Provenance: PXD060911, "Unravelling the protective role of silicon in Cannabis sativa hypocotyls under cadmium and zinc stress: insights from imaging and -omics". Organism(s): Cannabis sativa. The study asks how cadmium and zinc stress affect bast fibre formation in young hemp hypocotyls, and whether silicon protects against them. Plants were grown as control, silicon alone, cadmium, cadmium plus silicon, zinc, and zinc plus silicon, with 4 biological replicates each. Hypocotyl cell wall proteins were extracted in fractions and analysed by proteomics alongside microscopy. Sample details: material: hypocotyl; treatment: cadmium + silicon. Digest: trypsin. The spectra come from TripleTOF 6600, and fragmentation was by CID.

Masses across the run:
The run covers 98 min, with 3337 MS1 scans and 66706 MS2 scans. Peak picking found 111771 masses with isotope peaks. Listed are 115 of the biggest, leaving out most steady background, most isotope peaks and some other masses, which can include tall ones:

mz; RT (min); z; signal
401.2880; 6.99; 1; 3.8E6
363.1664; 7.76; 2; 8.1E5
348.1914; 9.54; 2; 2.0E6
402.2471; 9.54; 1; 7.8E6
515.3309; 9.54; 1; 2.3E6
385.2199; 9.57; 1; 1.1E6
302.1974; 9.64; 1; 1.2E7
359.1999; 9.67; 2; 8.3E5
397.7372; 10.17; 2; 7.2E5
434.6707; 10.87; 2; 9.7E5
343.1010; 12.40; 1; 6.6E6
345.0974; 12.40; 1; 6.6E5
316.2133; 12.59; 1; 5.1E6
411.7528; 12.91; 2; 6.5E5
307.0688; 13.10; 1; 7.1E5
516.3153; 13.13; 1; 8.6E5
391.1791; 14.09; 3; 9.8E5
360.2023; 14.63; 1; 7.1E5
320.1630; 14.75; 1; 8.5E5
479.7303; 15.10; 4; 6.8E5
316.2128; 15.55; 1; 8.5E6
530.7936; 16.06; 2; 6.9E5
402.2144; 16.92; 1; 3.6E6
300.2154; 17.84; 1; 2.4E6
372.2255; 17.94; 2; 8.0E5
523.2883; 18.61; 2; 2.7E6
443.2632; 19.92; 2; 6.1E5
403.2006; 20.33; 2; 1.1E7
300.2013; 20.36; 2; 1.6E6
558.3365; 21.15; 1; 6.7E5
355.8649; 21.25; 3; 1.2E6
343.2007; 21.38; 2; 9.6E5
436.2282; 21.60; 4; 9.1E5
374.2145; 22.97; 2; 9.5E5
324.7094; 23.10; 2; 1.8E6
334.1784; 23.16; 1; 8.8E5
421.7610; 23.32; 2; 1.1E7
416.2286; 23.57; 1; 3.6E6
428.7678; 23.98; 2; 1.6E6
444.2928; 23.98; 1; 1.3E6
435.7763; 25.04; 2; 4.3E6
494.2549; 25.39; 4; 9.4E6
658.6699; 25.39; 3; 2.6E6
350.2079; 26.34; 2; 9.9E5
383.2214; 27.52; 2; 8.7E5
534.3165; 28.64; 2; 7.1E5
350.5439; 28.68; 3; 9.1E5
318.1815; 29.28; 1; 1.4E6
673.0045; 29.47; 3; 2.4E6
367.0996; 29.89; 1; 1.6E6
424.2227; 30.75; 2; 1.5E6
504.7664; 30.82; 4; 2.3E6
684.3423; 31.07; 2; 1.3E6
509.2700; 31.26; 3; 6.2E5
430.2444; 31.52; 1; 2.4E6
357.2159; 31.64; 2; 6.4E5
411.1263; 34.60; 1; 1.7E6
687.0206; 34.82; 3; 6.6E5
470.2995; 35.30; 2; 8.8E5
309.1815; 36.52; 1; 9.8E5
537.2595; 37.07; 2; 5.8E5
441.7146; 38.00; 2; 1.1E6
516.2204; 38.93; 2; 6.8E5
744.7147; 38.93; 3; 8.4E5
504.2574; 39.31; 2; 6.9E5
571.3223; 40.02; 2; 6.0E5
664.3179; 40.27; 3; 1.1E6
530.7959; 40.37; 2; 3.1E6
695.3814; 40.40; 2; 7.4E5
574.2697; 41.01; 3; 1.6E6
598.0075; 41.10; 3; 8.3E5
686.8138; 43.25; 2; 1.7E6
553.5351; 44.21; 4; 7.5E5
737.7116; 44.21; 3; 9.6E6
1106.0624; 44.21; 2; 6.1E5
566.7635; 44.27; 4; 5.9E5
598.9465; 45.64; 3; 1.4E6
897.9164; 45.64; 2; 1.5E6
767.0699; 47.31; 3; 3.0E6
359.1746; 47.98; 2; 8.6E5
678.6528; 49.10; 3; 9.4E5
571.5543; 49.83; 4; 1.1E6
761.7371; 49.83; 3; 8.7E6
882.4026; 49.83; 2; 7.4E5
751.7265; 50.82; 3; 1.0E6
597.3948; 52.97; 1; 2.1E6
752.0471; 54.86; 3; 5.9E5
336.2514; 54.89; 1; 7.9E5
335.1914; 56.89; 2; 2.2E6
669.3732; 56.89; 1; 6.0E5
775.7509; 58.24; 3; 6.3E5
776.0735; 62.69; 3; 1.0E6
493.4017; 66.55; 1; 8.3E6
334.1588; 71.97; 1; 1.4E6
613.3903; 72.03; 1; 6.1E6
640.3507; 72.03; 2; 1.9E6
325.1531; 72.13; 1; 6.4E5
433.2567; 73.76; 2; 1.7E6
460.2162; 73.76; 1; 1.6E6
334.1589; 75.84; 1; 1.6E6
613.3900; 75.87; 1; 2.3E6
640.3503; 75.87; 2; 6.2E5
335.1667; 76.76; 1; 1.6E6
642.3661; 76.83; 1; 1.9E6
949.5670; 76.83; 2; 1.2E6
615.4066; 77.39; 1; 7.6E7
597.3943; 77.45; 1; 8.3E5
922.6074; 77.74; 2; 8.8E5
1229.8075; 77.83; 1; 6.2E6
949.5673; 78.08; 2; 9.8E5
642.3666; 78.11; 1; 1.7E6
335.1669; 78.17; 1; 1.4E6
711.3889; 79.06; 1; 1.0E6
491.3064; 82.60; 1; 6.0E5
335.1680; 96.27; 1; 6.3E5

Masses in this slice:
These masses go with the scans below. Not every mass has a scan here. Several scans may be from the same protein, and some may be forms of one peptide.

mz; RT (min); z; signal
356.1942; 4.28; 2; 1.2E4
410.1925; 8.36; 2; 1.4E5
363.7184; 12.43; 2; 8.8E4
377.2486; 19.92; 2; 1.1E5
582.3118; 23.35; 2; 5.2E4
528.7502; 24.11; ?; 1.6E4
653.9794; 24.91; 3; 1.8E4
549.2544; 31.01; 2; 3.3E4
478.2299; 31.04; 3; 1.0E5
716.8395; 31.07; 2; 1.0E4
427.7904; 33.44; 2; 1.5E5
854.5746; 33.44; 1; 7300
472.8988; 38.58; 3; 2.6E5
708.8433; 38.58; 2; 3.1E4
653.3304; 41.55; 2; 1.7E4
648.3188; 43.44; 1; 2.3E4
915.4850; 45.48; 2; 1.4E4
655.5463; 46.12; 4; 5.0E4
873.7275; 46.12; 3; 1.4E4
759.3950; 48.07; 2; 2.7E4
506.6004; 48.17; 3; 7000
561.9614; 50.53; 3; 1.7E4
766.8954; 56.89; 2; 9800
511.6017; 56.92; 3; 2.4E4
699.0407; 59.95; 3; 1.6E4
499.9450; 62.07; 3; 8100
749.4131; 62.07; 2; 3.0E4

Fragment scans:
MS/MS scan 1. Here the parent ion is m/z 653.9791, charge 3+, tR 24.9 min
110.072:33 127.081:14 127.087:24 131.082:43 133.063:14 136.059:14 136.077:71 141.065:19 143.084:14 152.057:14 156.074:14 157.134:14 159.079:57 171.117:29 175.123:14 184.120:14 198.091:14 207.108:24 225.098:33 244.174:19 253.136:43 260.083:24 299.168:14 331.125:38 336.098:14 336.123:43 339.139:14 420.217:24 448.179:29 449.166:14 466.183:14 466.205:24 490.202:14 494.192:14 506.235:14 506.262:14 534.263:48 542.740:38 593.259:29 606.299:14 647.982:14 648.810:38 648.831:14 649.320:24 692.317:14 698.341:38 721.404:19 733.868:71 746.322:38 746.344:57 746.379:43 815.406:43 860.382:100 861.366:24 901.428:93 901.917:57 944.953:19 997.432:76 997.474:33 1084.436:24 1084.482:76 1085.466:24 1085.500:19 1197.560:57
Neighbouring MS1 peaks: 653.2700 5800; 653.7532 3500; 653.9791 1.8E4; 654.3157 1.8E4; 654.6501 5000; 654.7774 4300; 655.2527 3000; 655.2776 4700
Explained peaks: 110.07 Imm-H, 131.08 a2, 136.08 Imm-Y, 141.07 b2-H2O, 159.08 b2, 198.09 b3-H2O, 225.10 SH internal, 331.13 b4, 339.14 SHN internal, 420.22 y4, 494.19 b5, 534.26 y5, 542.74 y10++, 647.98 precursor-H2O+++, 648.81 y12++, 698.34 y13++, 733.87 y14++, 746.34 y7, 815.41 y15++, 860.38 y8, 901.43 y17++, 944.95 y18++, 997.43 y9, 1084.48 y10, 1197.56 y11
Potential peptides:
* ASGDYAVVISHNPDNGTSR, probability 99%

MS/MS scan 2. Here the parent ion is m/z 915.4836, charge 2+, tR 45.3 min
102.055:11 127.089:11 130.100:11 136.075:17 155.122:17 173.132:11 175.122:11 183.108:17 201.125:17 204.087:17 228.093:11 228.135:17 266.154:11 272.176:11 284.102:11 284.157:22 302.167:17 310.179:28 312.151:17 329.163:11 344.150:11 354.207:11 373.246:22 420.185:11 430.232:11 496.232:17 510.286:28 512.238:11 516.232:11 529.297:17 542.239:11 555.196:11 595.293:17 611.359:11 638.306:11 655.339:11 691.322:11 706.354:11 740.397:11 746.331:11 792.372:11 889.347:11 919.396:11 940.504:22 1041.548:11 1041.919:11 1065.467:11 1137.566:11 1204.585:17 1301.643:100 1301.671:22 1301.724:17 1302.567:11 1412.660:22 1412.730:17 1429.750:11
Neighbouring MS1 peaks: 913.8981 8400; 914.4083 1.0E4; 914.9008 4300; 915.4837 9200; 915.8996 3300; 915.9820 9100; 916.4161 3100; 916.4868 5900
Explained peaks: 102.06 Imm-E, 136.08 Imm-Y, 173.13 a2, 201.13 b2, 284.16 b3-H2O, 302.17 b3, 310.18 y2, 510.29 y4, 529.30 b5, 706.35 y12-H2O++, 740.40 y6, 940.50 y8, 1041.55 y9, 1301.67 y11, 1412.73 y12-NH3, 1429.75 y12
Potential peptides:
* ISTVQPYTSLETSIYK, probability 99%

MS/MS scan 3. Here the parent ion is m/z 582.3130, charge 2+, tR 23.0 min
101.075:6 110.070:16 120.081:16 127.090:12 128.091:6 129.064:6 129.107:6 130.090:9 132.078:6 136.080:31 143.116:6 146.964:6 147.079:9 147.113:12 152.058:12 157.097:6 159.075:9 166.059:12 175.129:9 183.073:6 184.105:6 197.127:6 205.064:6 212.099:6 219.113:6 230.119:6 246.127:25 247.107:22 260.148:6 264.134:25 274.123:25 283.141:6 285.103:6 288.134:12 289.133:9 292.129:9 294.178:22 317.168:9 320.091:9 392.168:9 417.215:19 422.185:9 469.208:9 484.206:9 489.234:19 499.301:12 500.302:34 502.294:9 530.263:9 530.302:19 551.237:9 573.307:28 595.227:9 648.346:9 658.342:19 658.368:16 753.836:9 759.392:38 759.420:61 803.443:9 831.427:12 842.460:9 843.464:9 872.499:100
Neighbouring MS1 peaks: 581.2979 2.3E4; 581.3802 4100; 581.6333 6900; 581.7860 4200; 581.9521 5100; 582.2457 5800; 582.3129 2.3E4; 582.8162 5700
Explained peaks: 264.13 a2, 274.12 b2-H2O, 292.13 b2, 417.22 y3, 489.23 b4-NH3, 530.30 y4, 573.31 precursor-H2O++, 658.37 y5, 759.42 y6, 872.50 y7
Potential peptides:
* QYLTQINQR, probability 99%

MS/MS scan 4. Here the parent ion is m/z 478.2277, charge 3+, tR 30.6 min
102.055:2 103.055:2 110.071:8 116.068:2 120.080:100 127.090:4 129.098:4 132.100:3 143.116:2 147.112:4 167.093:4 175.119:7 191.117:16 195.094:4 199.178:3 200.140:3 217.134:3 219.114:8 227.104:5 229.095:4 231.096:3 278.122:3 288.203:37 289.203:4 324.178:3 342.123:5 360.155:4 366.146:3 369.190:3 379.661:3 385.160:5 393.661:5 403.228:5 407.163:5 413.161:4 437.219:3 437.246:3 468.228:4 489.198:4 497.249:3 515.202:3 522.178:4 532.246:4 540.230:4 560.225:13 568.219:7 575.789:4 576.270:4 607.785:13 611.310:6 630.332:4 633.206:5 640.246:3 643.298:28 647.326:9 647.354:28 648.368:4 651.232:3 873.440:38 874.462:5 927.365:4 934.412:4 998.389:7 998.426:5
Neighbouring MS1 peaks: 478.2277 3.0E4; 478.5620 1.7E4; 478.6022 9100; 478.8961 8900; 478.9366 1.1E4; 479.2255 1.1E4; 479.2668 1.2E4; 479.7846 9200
Explained peaks: 102.06 Imm-E, 110.07 Imm-H, 120.08 Imm-F, 175.12 y1, 191.12 a2, 219.11 b2, 227.10 PE internal, 288.20 y2, 324.18 y5++, 342.12 M[+15.9949]GH internal, 360.16 PFD internal, 366.15 b3, 393.66 b7++, 403.23 y3, 413.16 AM[+15.9949]GH internal, 437.22 y7++, 489.20 EPFD internal, 497.25 y8-NH3++, 560.23 b5, 607.79 y10++, 630.33 y5-NH3, 643.30 y11++, 647.35 y5, 873.44 y7
Potential peptides:
* FAM[+15.9949]GHPEPFDLR, probability 99%

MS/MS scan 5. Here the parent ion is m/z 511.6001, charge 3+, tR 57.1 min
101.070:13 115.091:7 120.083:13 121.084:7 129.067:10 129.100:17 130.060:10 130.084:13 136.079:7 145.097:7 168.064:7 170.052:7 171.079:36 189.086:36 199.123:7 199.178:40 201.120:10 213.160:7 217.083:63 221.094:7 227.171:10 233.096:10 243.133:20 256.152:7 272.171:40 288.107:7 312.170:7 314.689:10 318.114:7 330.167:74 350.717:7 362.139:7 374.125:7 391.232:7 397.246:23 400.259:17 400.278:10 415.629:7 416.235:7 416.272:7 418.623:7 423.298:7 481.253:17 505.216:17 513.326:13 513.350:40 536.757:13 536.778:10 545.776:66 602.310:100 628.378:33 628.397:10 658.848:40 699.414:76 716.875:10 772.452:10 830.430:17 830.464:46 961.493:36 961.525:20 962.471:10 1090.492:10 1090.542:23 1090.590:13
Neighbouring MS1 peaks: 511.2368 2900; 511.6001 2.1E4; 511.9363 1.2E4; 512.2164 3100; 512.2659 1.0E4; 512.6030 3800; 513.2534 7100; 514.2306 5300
Explained peaks: 189.09 a2, 217.08 b2, 243.13 IE internal, 272.17 y2, 314.69 y5++, 318.11 MAD internal, 330.17 b3, 400.26 y3, 481.25 y8++, 505.22 IEMM internal, 513.35 y4, 536.78 y9-H2O++, 545.78 y9++, 602.31 y10++, 628.38 y5, 658.85 y11++, 699.41 y6, 830.46 y7, 961.49 y8, 1090.54 y9
Potential peptides:
* TDLIEMMADLKPR, probability 99%

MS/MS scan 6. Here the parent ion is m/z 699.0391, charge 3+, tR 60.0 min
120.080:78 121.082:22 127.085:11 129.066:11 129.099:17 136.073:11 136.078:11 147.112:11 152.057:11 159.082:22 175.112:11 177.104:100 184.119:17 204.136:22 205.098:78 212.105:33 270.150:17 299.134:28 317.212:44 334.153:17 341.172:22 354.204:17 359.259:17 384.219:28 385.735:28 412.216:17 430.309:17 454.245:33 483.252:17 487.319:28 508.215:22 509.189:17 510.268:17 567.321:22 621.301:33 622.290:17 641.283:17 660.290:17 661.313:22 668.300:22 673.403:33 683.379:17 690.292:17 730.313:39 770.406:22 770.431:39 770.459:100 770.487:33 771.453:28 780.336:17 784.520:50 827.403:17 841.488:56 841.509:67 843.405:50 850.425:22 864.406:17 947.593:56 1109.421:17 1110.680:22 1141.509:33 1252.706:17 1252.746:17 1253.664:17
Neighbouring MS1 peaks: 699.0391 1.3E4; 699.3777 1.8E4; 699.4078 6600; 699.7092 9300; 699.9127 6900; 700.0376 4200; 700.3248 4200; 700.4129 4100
Explained peaks: 120.08 Imm-F, 129.07 AG internal, 147.11 y1, 177.10 a2, 204.14 y2, 205.10 b2, 212.11 PN internal, 299.13 PSN internal, 317.21 y3, 385.74 y7++, 430.31 y4, 454.25 PWGI internal, 487.32 y5, 673.40 y6, 730.31 b8, 770.46 y7, 841.49 y8, 843.41 b9, 1141.51 b12, 1252.71 y12
Potential peptides:
* GFEAGGPNIPSNIAPWGIIGK, probability 99%

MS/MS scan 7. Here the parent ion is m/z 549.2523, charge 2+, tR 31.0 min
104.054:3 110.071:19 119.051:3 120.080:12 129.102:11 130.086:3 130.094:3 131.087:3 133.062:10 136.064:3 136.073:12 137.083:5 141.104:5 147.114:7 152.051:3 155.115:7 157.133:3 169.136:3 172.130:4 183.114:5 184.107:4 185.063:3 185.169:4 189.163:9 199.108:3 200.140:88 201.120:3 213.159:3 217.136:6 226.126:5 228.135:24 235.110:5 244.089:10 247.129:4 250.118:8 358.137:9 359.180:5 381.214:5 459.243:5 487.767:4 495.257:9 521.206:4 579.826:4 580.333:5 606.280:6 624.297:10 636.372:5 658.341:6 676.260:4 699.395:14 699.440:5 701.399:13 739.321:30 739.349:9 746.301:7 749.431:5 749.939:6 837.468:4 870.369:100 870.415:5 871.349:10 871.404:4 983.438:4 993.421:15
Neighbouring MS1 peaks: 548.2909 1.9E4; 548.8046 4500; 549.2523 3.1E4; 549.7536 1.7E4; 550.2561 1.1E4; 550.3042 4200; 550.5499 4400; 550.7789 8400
Explained peaks: 104.05 Imm-M, 120.08 Imm-F, 129.10 y1-H2O, 130.09 y1-NH3, 147.11 y1, 200.14 a2, 228.14 b2, 235.11 SF internal, 359.18 b3, 381.21 y3, 495.26 y4, 606.28 y5-H2O, 624.30 y5, 739.32 y6, 870.37 y7, 983.44 y8
Potential peptides:
* NLMDENSFK, probability 99%

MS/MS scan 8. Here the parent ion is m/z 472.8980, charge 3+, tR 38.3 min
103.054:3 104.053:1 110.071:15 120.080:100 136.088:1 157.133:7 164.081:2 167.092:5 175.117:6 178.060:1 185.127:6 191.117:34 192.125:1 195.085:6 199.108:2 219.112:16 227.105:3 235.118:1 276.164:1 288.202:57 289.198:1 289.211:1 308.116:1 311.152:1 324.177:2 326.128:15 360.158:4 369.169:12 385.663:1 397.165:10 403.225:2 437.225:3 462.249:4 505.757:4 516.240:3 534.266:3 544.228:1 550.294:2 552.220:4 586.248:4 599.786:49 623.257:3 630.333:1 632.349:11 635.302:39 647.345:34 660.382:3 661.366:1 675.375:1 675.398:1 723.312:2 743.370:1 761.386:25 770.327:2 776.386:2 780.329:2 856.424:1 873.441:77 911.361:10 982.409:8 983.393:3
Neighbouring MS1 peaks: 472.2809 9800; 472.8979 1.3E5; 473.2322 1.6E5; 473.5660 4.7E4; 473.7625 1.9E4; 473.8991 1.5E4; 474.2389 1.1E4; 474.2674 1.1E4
Against scan 4, this peptide measures about 15.99 Da lighter. Shared peaks include that scan's b2, y1, y2, y3, y5, y5++, y7 and y7++. Moved by the same mass, divided by the ion's charge: scan 4's b5 to 544.23, b7++ to 385.66, y10++ to 599.79, y11++ to 635.30.
Explained peaks: 104.05 Imm-M, 110.07 Imm-H, 120.08 Imm-F, 167.09 GH-CO internal, 175.12 y1, 191.12 a2, 195.09 GH internal, 219.11 b2, 235.12 HP internal, 288.20 y2, 324.18 y5++, 326.13 MGH internal, 385.66 b7++, 397.17 AMGH internal, 403.23 y3, 437.23 y7++, 505.76 y8++, 534.27 y9++, 544.23 b5, 550.29 y4, 586.25 PEPFD internal, 599.79 y10++, 630.33 y5-NH3, 635.30 y11++, 647.35 y5, 770.33 b7, 776.39 y6, 856.42 y7-NH3, 873.44 y7
Potential peptides:
* FAMGHPEPFDLR, probability 99%

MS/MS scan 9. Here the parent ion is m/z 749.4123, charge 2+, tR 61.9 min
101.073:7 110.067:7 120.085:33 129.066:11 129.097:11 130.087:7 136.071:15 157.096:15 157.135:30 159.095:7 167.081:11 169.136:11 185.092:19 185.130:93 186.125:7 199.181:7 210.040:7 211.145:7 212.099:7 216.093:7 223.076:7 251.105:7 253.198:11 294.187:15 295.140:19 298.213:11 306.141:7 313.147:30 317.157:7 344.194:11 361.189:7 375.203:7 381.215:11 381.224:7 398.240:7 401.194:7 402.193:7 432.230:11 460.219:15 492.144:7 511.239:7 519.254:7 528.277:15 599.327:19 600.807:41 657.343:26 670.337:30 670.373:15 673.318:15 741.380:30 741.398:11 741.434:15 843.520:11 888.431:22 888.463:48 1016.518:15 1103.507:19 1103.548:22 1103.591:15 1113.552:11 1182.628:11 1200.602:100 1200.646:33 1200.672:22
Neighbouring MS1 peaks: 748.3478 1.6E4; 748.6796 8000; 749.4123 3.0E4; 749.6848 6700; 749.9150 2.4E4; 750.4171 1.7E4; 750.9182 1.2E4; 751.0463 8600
Explained peaks: 130.09 y1-NH3, 157.10 PS-CO internal, 157.14 a2, 167.08 PS-H2O internal, 185.09 PS internal, 185.13 b2, 211.15 LP internal, 298.21 b3, 361.19 FAAA internal, 381.22 y3, 460.22 PSQF internal, 528.28 y4, 599.33 y5, 600.81 y11++, 657.34 y12++, 741.40 y7, 888.46 y8, 1016.52 y9, 1103.55 y10, 1200.60 y11
Potential peptides:
* IALPSQFAAAFSFK, probability 99%

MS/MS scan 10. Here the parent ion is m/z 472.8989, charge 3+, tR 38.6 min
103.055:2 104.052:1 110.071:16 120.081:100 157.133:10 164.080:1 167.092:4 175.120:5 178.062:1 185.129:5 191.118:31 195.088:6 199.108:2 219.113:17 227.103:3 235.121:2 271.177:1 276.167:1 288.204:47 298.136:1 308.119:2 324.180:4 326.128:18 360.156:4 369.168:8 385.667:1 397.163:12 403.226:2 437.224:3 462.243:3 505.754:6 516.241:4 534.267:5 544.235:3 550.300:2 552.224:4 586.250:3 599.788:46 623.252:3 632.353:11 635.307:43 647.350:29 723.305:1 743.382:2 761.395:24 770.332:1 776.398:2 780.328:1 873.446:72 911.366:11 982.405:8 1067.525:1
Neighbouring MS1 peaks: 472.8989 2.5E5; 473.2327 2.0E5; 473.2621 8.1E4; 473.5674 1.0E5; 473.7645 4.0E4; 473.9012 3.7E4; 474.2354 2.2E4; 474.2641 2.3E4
Same precursor as scan 8 and at about the same time. Recurring here: that scan's y5++, y6, y7, y7++, y8++, y9++, y10++ and y11++.
Explained peaks: 104.05 Imm-M, 110.07 Imm-H, 120.08 Imm-F, 167.09 GH-CO internal, 175.12 y1, 191.12 a2, 195.09 GH internal, 199.11 PE-CO internal, 219.11 b2, 227.10 PE internal, 235.12 HP internal, 271.18 y2-NH3, 288.20 y2, 324.18 y5++, 326.13 MGH internal, 360.16 PFD internal, 385.67 b7++, 397.16 AMGH internal, 403.23 y3, 437.22 y7++, 505.75 y8++, 516.24 a5, 534.27 y9++, 544.24 b5, 550.30 y4, 586.25 PEPFD internal, 599.79 y10++, 635.31 y11++, 647.35 y5, 770.33 b7, 776.40 y6, 873.45 y7, 1067.53 y9
Potential peptides:
* FAMGHPEPFDLR, probability 99%

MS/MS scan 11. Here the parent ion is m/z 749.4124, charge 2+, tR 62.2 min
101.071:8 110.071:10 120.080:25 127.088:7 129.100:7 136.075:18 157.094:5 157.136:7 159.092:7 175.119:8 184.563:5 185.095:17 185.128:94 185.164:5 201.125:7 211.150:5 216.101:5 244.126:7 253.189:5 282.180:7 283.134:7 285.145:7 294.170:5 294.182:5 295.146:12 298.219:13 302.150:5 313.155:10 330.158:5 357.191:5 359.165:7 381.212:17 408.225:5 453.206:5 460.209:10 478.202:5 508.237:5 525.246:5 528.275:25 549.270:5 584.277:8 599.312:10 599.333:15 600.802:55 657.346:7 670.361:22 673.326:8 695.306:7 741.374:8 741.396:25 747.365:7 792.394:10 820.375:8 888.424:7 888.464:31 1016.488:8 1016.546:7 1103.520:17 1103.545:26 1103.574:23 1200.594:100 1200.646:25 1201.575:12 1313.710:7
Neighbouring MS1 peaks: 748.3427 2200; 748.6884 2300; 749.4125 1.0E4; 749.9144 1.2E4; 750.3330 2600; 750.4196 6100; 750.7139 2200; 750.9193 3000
The same precursor as scan 9 and at about the same time. The peaks in common include scan 9's y4, y5, y7, y8, y10, y11, y11++ and y12++.
Explained peaks: 101.07 Imm-Q, 120.08 Imm-F, 157.14 a2, 185.13 b2, 282.18 ALP internal, 294.18 y2, 381.21 y3, 528.28 y4, 599.31 y5, 600.80 y11++, 657.35 y12++, 670.36 y6, 741.40 y7, 888.46 y8, 1103.55 y10, 1200.59 y11, 1313.71 y12
Potential peptides:
* IALPSQFAAAFSFK, probability 99%

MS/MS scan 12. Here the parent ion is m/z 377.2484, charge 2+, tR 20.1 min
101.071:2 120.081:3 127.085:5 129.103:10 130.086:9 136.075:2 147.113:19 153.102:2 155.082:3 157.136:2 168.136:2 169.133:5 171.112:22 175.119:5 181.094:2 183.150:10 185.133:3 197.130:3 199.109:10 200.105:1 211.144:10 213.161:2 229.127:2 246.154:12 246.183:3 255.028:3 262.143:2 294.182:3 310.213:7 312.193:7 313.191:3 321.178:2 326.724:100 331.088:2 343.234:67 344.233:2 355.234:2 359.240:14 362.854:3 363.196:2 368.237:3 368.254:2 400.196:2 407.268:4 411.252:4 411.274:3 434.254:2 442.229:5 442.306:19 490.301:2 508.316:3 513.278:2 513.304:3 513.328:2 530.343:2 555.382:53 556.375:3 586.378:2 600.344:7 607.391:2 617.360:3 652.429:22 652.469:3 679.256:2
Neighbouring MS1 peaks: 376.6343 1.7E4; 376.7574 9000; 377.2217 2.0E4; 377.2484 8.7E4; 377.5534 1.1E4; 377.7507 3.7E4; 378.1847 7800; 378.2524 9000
Explained peaks: 129.10 y1-H2O, 130.09 y1-NH3, 147.11 y1, 169.13 VP-CO internal, 171.11 a2, 181.09 b2-H2O, 183.15 PL-CO internal, 197.13 VP internal, 199.11 b2, 211.14 PL internal, 213.16 LV internal, 246.18 y2, 294.18 b3-H2O, 310.21 PLV internal, 312.19 b3, 326.72 y6++, 343.23 y3, 368.24 precursor-H2O++, 407.27 PLVP internal, 442.31 y4, 490.30 b5-H2O, 508.32 b5, 555.38 y5, 607.39 b6, 652.43 y6
Potential peptides:
* TPLVPVK, probability 99%

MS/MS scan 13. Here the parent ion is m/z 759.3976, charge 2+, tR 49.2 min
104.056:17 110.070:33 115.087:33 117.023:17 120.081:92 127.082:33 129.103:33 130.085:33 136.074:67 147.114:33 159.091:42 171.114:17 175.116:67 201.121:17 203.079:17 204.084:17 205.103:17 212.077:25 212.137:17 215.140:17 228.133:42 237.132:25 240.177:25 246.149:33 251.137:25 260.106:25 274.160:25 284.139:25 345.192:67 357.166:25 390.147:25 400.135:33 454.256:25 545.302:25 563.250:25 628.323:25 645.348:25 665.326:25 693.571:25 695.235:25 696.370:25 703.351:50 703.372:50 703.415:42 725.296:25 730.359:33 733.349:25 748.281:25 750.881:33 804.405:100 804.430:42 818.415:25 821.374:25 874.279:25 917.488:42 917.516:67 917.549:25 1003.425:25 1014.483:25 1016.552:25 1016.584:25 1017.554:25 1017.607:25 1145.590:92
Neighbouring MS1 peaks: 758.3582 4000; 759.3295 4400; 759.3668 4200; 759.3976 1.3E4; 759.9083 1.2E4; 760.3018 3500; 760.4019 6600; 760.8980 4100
Explained peaks: 175.12 y1, 260.11 b3, 545.30 y5, 696.37 b7-H2O, 703.37 y7, 750.88 precursor-NH3++, 804.43 y8, 917.52 y9, 1016.58 y10
Potential peptides:
* MGAIEVLTGTAGEIR, probability 90%

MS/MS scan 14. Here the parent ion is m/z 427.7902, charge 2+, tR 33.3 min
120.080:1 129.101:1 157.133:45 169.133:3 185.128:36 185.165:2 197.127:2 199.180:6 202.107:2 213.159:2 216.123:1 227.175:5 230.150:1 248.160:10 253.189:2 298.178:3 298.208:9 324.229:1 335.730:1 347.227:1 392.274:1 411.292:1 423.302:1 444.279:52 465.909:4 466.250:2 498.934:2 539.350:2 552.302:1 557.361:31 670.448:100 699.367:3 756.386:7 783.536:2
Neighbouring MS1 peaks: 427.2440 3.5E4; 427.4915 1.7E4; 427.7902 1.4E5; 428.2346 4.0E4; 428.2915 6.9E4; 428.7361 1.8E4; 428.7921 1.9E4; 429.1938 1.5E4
Explained peaks: 129.10 y1-H2O, 157.13 a2, 169.13 PV-CO internal, 185.13 b2, 197.13 PV internal, 199.18 LL-CO internal, 227.18 LL internal, 230.15 y2-H2O, 248.16 y2, 298.18 PVT internal, 298.21 b3, 324.23 LLP internal, 335.73 y6++, 347.23 y3, 392.27 y7++, 411.29 b4, 444.28 y4, 539.35 y5-H2O, 557.36 y5, 670.45 y6, 783.54 y7
Potential peptides:
* ALLLPVTK, probability 99%

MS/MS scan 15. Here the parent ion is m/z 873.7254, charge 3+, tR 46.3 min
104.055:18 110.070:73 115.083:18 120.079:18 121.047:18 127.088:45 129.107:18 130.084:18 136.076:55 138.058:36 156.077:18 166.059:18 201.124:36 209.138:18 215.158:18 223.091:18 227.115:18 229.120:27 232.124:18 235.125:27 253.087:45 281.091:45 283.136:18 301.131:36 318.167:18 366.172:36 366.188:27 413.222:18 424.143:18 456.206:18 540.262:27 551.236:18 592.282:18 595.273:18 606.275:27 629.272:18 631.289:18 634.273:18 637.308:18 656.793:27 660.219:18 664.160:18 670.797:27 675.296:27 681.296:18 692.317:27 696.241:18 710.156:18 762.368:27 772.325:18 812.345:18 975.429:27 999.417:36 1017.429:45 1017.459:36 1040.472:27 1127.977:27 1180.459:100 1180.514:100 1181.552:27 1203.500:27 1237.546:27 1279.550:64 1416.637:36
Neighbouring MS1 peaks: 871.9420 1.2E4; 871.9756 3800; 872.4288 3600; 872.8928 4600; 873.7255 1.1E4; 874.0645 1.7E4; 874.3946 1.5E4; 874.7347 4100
Explained peaks: 104.06 Imm-M, 110.07 Imm-H, 120.08 Imm-F, 136.08 Imm-Y, 201.12 a2, 229.12 b2, 366.17 b3, 540.26 y4, 631.29 b6-H2O, 670.80 b11++, 675.30 PADLYD internal, 762.37 b7, 999.42 y9-H2O, 1017.43 y9, 1040.47 b9, 1180.51 y10, 1279.55 y11, 1416.64 y12
Potential peptides:
* LDHPADLYDYHVYTSSSDMFSR, probability 90%

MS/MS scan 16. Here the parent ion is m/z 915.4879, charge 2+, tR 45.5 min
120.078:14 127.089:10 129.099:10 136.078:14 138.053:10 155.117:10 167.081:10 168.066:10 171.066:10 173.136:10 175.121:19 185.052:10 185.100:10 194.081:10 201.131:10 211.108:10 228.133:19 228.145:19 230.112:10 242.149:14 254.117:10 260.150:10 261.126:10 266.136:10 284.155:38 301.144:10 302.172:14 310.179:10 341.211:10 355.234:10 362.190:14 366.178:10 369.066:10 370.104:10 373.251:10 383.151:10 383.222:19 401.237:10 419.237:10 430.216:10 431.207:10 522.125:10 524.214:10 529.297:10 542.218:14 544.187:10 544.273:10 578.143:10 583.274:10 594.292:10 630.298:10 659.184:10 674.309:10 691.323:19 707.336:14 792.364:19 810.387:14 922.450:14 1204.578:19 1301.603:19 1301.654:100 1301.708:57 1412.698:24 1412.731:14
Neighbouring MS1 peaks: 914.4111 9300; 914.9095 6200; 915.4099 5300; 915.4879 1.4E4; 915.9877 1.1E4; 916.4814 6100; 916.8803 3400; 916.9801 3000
The same precursor as scan 2 and at about the same time. Recurring here: scan 2's b3, b5, y2 and y11.
Explained peaks: 136.08 Imm-Y, 284.16 b3-H2O, 302.17 b3, 310.18 y2, 383.22 b4-H2O, 401.24 b4, 529.30 b5, 594.29 y10-NH3++, 1301.65 y11, 1412.70 y12-NH3
Potential peptides:
* ISTVQPYTSLETSIYK, probability 90%

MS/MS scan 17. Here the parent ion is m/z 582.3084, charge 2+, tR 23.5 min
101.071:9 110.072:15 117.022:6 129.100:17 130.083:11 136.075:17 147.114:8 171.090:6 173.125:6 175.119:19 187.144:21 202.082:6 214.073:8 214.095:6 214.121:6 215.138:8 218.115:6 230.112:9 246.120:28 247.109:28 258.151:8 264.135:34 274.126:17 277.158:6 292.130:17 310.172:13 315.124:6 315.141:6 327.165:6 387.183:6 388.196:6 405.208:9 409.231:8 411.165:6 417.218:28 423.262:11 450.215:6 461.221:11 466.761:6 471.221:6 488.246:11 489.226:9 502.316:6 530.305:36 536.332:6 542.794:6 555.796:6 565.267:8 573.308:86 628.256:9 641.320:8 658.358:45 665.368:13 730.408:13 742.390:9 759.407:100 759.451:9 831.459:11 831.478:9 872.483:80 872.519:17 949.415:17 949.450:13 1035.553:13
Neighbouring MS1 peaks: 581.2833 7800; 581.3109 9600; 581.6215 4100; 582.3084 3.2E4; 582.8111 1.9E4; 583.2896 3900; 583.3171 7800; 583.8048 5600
Same precursor as scan 3. The peaks in common include that scan's b2, y3, y4, y5, y6 and y7.
Explained peaks: 101.07 a1, 136.08 Imm-Y, 175.12 y1, 187.14 LT-CO internal, 215.14 LT internal, 230.11 TQ internal, 264.14 a2, 292.13 b2, 405.21 b3, 417.22 y3, 488.25 b4-H2O, 489.23 b4-NH3, 530.31 y4, 573.31 precursor-H2O++, 658.36 y5, 742.39 y6-NH3, 759.41 y6, 872.48 y7, 1035.55 y8
Potential peptides:
* QYLTQINQR, probability 90%

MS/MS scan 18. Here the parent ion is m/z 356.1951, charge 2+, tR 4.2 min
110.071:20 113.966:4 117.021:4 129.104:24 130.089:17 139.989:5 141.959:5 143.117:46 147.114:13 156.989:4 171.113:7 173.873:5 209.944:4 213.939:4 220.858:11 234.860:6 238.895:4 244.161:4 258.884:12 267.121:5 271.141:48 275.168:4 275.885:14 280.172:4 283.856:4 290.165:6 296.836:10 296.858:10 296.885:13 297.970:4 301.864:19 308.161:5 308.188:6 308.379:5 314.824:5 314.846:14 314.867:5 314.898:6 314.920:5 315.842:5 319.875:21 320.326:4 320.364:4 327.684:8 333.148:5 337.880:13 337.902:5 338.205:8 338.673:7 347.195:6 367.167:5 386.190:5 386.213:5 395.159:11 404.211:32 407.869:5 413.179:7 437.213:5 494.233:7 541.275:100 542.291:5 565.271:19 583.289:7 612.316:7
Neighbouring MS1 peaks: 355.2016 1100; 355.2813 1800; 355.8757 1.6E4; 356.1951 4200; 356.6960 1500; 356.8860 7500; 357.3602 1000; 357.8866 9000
Explained peaks: 110.07 Imm-H, 130.09 y1-NH3, 143.12 a2, 147.11 y1, 171.11 b2, 271.14 y5++, 275.17 y3, 280.17 a3, 290.17 b3-H2O, 327.68 y6++, 404.21 y4, 437.21 b4, 494.23 b5, 541.28 y5, 565.27 b6
Potential peptides:
* GLHEGAK, probability 98%

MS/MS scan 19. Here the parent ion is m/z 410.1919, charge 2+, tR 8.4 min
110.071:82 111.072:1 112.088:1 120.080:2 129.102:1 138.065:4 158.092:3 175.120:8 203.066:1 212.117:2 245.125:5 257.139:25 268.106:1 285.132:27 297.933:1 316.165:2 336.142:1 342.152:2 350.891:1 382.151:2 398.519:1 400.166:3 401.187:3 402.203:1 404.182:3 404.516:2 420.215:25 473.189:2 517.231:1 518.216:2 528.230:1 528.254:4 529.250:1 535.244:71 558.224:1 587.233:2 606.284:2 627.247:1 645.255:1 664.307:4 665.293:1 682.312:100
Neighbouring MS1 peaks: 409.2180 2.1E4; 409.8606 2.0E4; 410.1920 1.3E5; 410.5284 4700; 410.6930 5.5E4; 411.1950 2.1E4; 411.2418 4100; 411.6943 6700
Explained peaks: 110.07 Imm-H, 120.08 Imm-F, 158.09 y1-NH3, 175.12 y1, 203.07 DS internal, 245.13 y2-NH3, 257.14 a2, 285.13 b2, 316.17 y3-NH3, 382.15 b3-H2O, 400.17 b3, 401.19 precursor-H2O++, 402.20 y4-H2O, 420.22 y4, 517.23 y5-H2O, 518.22 y5-NH3, 535.24 y5, 558.22 b5, 627.25 b6-H2O, 645.26 b6, 664.31 y6-H2O, 665.29 y6-NH3, 682.31 y6
Potential peptides:
* HFDSASR, probability 99%

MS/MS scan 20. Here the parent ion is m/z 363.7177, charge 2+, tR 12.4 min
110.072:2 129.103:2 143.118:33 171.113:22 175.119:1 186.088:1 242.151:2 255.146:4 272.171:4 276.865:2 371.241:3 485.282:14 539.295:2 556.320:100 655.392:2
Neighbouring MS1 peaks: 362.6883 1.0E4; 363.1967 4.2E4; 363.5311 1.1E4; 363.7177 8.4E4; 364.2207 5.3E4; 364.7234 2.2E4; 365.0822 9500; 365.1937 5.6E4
Explained peaks: 143.12 a2, 171.11 b2, 175.12 y1, 186.09 AN internal, 242.15 b3, 255.15 y2-NH3, 272.17 y2, 371.24 y3, 485.28 y4, 539.30 y5-NH3, 556.32 y5, 655.39 y6
Potential peptides:
* AVANVPR, probability 99%

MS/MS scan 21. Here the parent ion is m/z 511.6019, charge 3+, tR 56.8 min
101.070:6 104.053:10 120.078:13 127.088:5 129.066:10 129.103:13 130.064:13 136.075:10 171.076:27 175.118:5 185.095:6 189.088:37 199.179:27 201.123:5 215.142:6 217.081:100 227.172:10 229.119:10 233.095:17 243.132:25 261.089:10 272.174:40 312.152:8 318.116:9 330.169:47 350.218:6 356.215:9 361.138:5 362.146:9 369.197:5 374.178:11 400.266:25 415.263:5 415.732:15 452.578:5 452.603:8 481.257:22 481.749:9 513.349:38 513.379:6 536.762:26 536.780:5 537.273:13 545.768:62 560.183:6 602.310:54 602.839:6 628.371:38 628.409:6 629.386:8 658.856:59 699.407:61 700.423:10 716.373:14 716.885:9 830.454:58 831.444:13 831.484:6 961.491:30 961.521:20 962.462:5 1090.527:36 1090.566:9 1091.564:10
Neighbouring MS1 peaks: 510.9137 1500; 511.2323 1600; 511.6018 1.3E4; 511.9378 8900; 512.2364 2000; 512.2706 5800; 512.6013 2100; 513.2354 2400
The same precursor as scan 5 and at about the same time. Shared peaks include scan 5's y6, y7, y8, y8++, y9, y9++, y10++ and y11++.
Explained peaks: 104.05 Imm-M, 175.12 y1, 189.09 a2, 201.12 DL-CO internal, 217.08 b2, 229.12 DL internal, 233.10 EM-CO internal, 243.13 IE internal, 261.09 EM internal, 272.17 y2, 312.15 b3-H2O, 330.17 b3, 356.22 LIE internal, 400.27 y3, 415.73 y7++, 481.26 y8++, 513.35 y4, 536.76 y9-H2O++, 545.77 y9++, 602.31 y10++, 628.37 y5, 658.86 y11++, 699.41 y6, 716.37 y12++, 830.45 y7, 961.49 y8, 1090.53 y9
Potential peptides:
* TDLIEMMADLKPR, probability 99%

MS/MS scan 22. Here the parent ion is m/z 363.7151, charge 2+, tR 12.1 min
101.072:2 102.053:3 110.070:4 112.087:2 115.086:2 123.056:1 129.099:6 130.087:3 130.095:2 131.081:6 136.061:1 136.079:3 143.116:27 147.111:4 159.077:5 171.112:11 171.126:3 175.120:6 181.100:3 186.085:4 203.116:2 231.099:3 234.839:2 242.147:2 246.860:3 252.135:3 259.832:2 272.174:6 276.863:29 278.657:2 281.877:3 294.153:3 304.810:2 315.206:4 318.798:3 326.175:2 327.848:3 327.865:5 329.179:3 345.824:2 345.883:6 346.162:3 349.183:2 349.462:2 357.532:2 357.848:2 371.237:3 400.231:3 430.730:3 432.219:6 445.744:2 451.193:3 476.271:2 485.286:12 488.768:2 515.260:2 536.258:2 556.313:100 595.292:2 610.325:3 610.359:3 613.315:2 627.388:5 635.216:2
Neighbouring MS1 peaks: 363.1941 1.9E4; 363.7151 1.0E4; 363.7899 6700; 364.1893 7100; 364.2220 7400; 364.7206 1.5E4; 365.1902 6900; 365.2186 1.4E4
Same precursor as scan 20 and at about the same time. Shared peaks include that scan's b2, b3, y1, y2, y3, y4 and y5.
Explained peaks: 112.09 Imm-R-NH3, 143.12 a2, 171.11 b2, 175.12 y1, 242.15 b3, 272.17 y2, 371.24 y3, 485.29 y4, 556.31 y5
Potential peptides:
* AVANVPR, probability 85%

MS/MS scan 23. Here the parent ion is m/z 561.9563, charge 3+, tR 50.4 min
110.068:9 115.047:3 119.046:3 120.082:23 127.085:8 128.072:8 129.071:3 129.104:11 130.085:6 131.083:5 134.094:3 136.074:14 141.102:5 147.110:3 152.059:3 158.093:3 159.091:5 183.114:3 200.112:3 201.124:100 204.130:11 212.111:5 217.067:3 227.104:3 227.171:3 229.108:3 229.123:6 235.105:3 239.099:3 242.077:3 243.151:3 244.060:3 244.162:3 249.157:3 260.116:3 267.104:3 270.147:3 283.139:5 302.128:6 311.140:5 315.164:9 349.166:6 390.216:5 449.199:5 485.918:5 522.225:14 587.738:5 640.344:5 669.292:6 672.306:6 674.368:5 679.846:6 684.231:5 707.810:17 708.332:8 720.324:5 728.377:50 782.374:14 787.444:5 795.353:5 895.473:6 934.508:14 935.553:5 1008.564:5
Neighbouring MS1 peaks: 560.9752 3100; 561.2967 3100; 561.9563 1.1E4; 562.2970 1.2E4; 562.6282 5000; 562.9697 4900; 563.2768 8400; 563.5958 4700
Explained peaks: 110.07 Imm-H, 120.08 Imm-F, 130.09 y1-NH3, 147.11 y1, 201.12 a2, 204.13 y2, 229.12 b2, 267.10 HE internal, 315.16 y3-H2O, 449.20 b8++, 485.92 y13+++, 522.23 PGTHE internal, 669.29 PGTHEF internal, 674.37 y6, 679.85 y12++, 728.38 y13++, 787.44 y7, 934.51 y8
Potential peptides:
* DIPGTHEFLLLDEGK, probability 90%

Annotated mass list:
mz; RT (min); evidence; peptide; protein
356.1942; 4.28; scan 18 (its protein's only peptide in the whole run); GLHEGAK; 40S ribosomal protein S12 (A0AB40ED65) (rests on one peptide)
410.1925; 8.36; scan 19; HFDSASR; non-reducing end alpha-L-arabinofuranosidase (A0A803QAR9)
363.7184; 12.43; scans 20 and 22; AVANVPR; Peptidase A1 domain-containing protein (A0A803Q244)
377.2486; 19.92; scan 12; TPLVPVK; Peptidase A1 domain-containing protein (A0A803Q244)
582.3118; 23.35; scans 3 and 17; QYLTQINQR; Peptidase A1 domain-containing protein (A0A803Q244)
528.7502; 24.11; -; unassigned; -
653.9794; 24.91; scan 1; ASGDYAVVISHNPDNGTSR; Uncharacterized protein (A0A7J6GSF6)
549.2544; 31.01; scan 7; NLMDENSFK; non-reducing end alpha-L-arabinofuranosidase (A0A803QAR9)
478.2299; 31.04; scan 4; FAM[+15.9949]GHPEPFDLR; non-reducing end alpha-L-arabinofuranosidase (A0A803QAR9)
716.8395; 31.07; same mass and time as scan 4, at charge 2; FAM[+15.9949]GHPEPFDLR; non-reducing end alpha-L-arabinofuranosidase (A0A803QAR9)
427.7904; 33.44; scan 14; ALLLPVTK; Peptidase A1 domain-containing protein (A0A803Q244)
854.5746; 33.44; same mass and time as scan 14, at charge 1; ALLLPVTK; Peptidase A1 domain-containing protein (A0A803Q244)
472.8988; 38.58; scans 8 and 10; FAMGHPEPFDLR; non-reducing end alpha-L-arabinofuranosidase (A0A803QAR9)
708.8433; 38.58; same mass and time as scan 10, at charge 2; FAMGHPEPFDLR; non-reducing end alpha-L-arabinofuranosidase (A0A803QAR9)
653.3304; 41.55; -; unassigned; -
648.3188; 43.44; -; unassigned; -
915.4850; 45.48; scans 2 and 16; ISTVQPYTSLETSIYK; Peptidase A1 domain-containing protein (A0A803Q244)
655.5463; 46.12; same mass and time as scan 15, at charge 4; LDHPADLYDYHVYTSSSDMFSR; non-reducing end alpha-L-arabinofuranosidase (A0A803QAR9)
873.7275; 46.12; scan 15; LDHPADLYDYHVYTSSSDMFSR; non-reducing end alpha-L-arabinofuranosidase (A0A803QAR9)
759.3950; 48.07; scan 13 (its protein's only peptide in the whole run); MGAIEVLTGTAGEIR; peroxidase (A0A7J6GQY8) (rests on one peptide)
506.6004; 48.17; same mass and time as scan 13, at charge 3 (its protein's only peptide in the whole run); MGAIEVLTGTAGEIR; peroxidase (A0A7J6GQY8) (rests on one peptide)
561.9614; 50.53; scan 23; DIPGTHEFLLLDEGK; Sedoheptulose-1,7-bisphosphatase, chloroplastic (A0A7J6DMI2)
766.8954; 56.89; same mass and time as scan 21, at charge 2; TDLIEMMADLKPR; non-reducing end alpha-L-arabinofuranosidase (A0A803QAR9)
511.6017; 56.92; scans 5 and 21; TDLIEMMADLKPR; non-reducing end alpha-L-arabinofuranosidase (A0A803QAR9)
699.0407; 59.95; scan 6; GFEAGGPNIPSNIAPWGIIGK; non-reducing end alpha-L-arabinofuranosidase (A0A803QAR9)
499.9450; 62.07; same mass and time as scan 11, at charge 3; IALPSQFAAAFSFK; Peptidase A1 domain-containing protein (A0A803Q244)
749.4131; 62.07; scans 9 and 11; IALPSQFAAAFSFK; Peptidase A1 domain-containing protein (A0A803Q244)

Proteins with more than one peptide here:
- Scans 2, 3, 9, 11, 12, 14, 16, 17, 20 and 22: 6 peptides of Peptidase A1 domain-containing protein (LOC115723006, A0A803Q244). These scans cover residues 29-36, 42-57, 183-196, 286-301 and 310-316 of its 437 residues.
- Scans 4, 5, 6, 7, 8, 10, 15, 19 and 21: 6 peptides of non-reducing end alpha-L-arabinofuranosidase (LOC115725031, A0A803QAR9). These scans cover residues 75-95, 243-255, 364-375, 420-441, 444-450 and 611-619 of its 672 residues.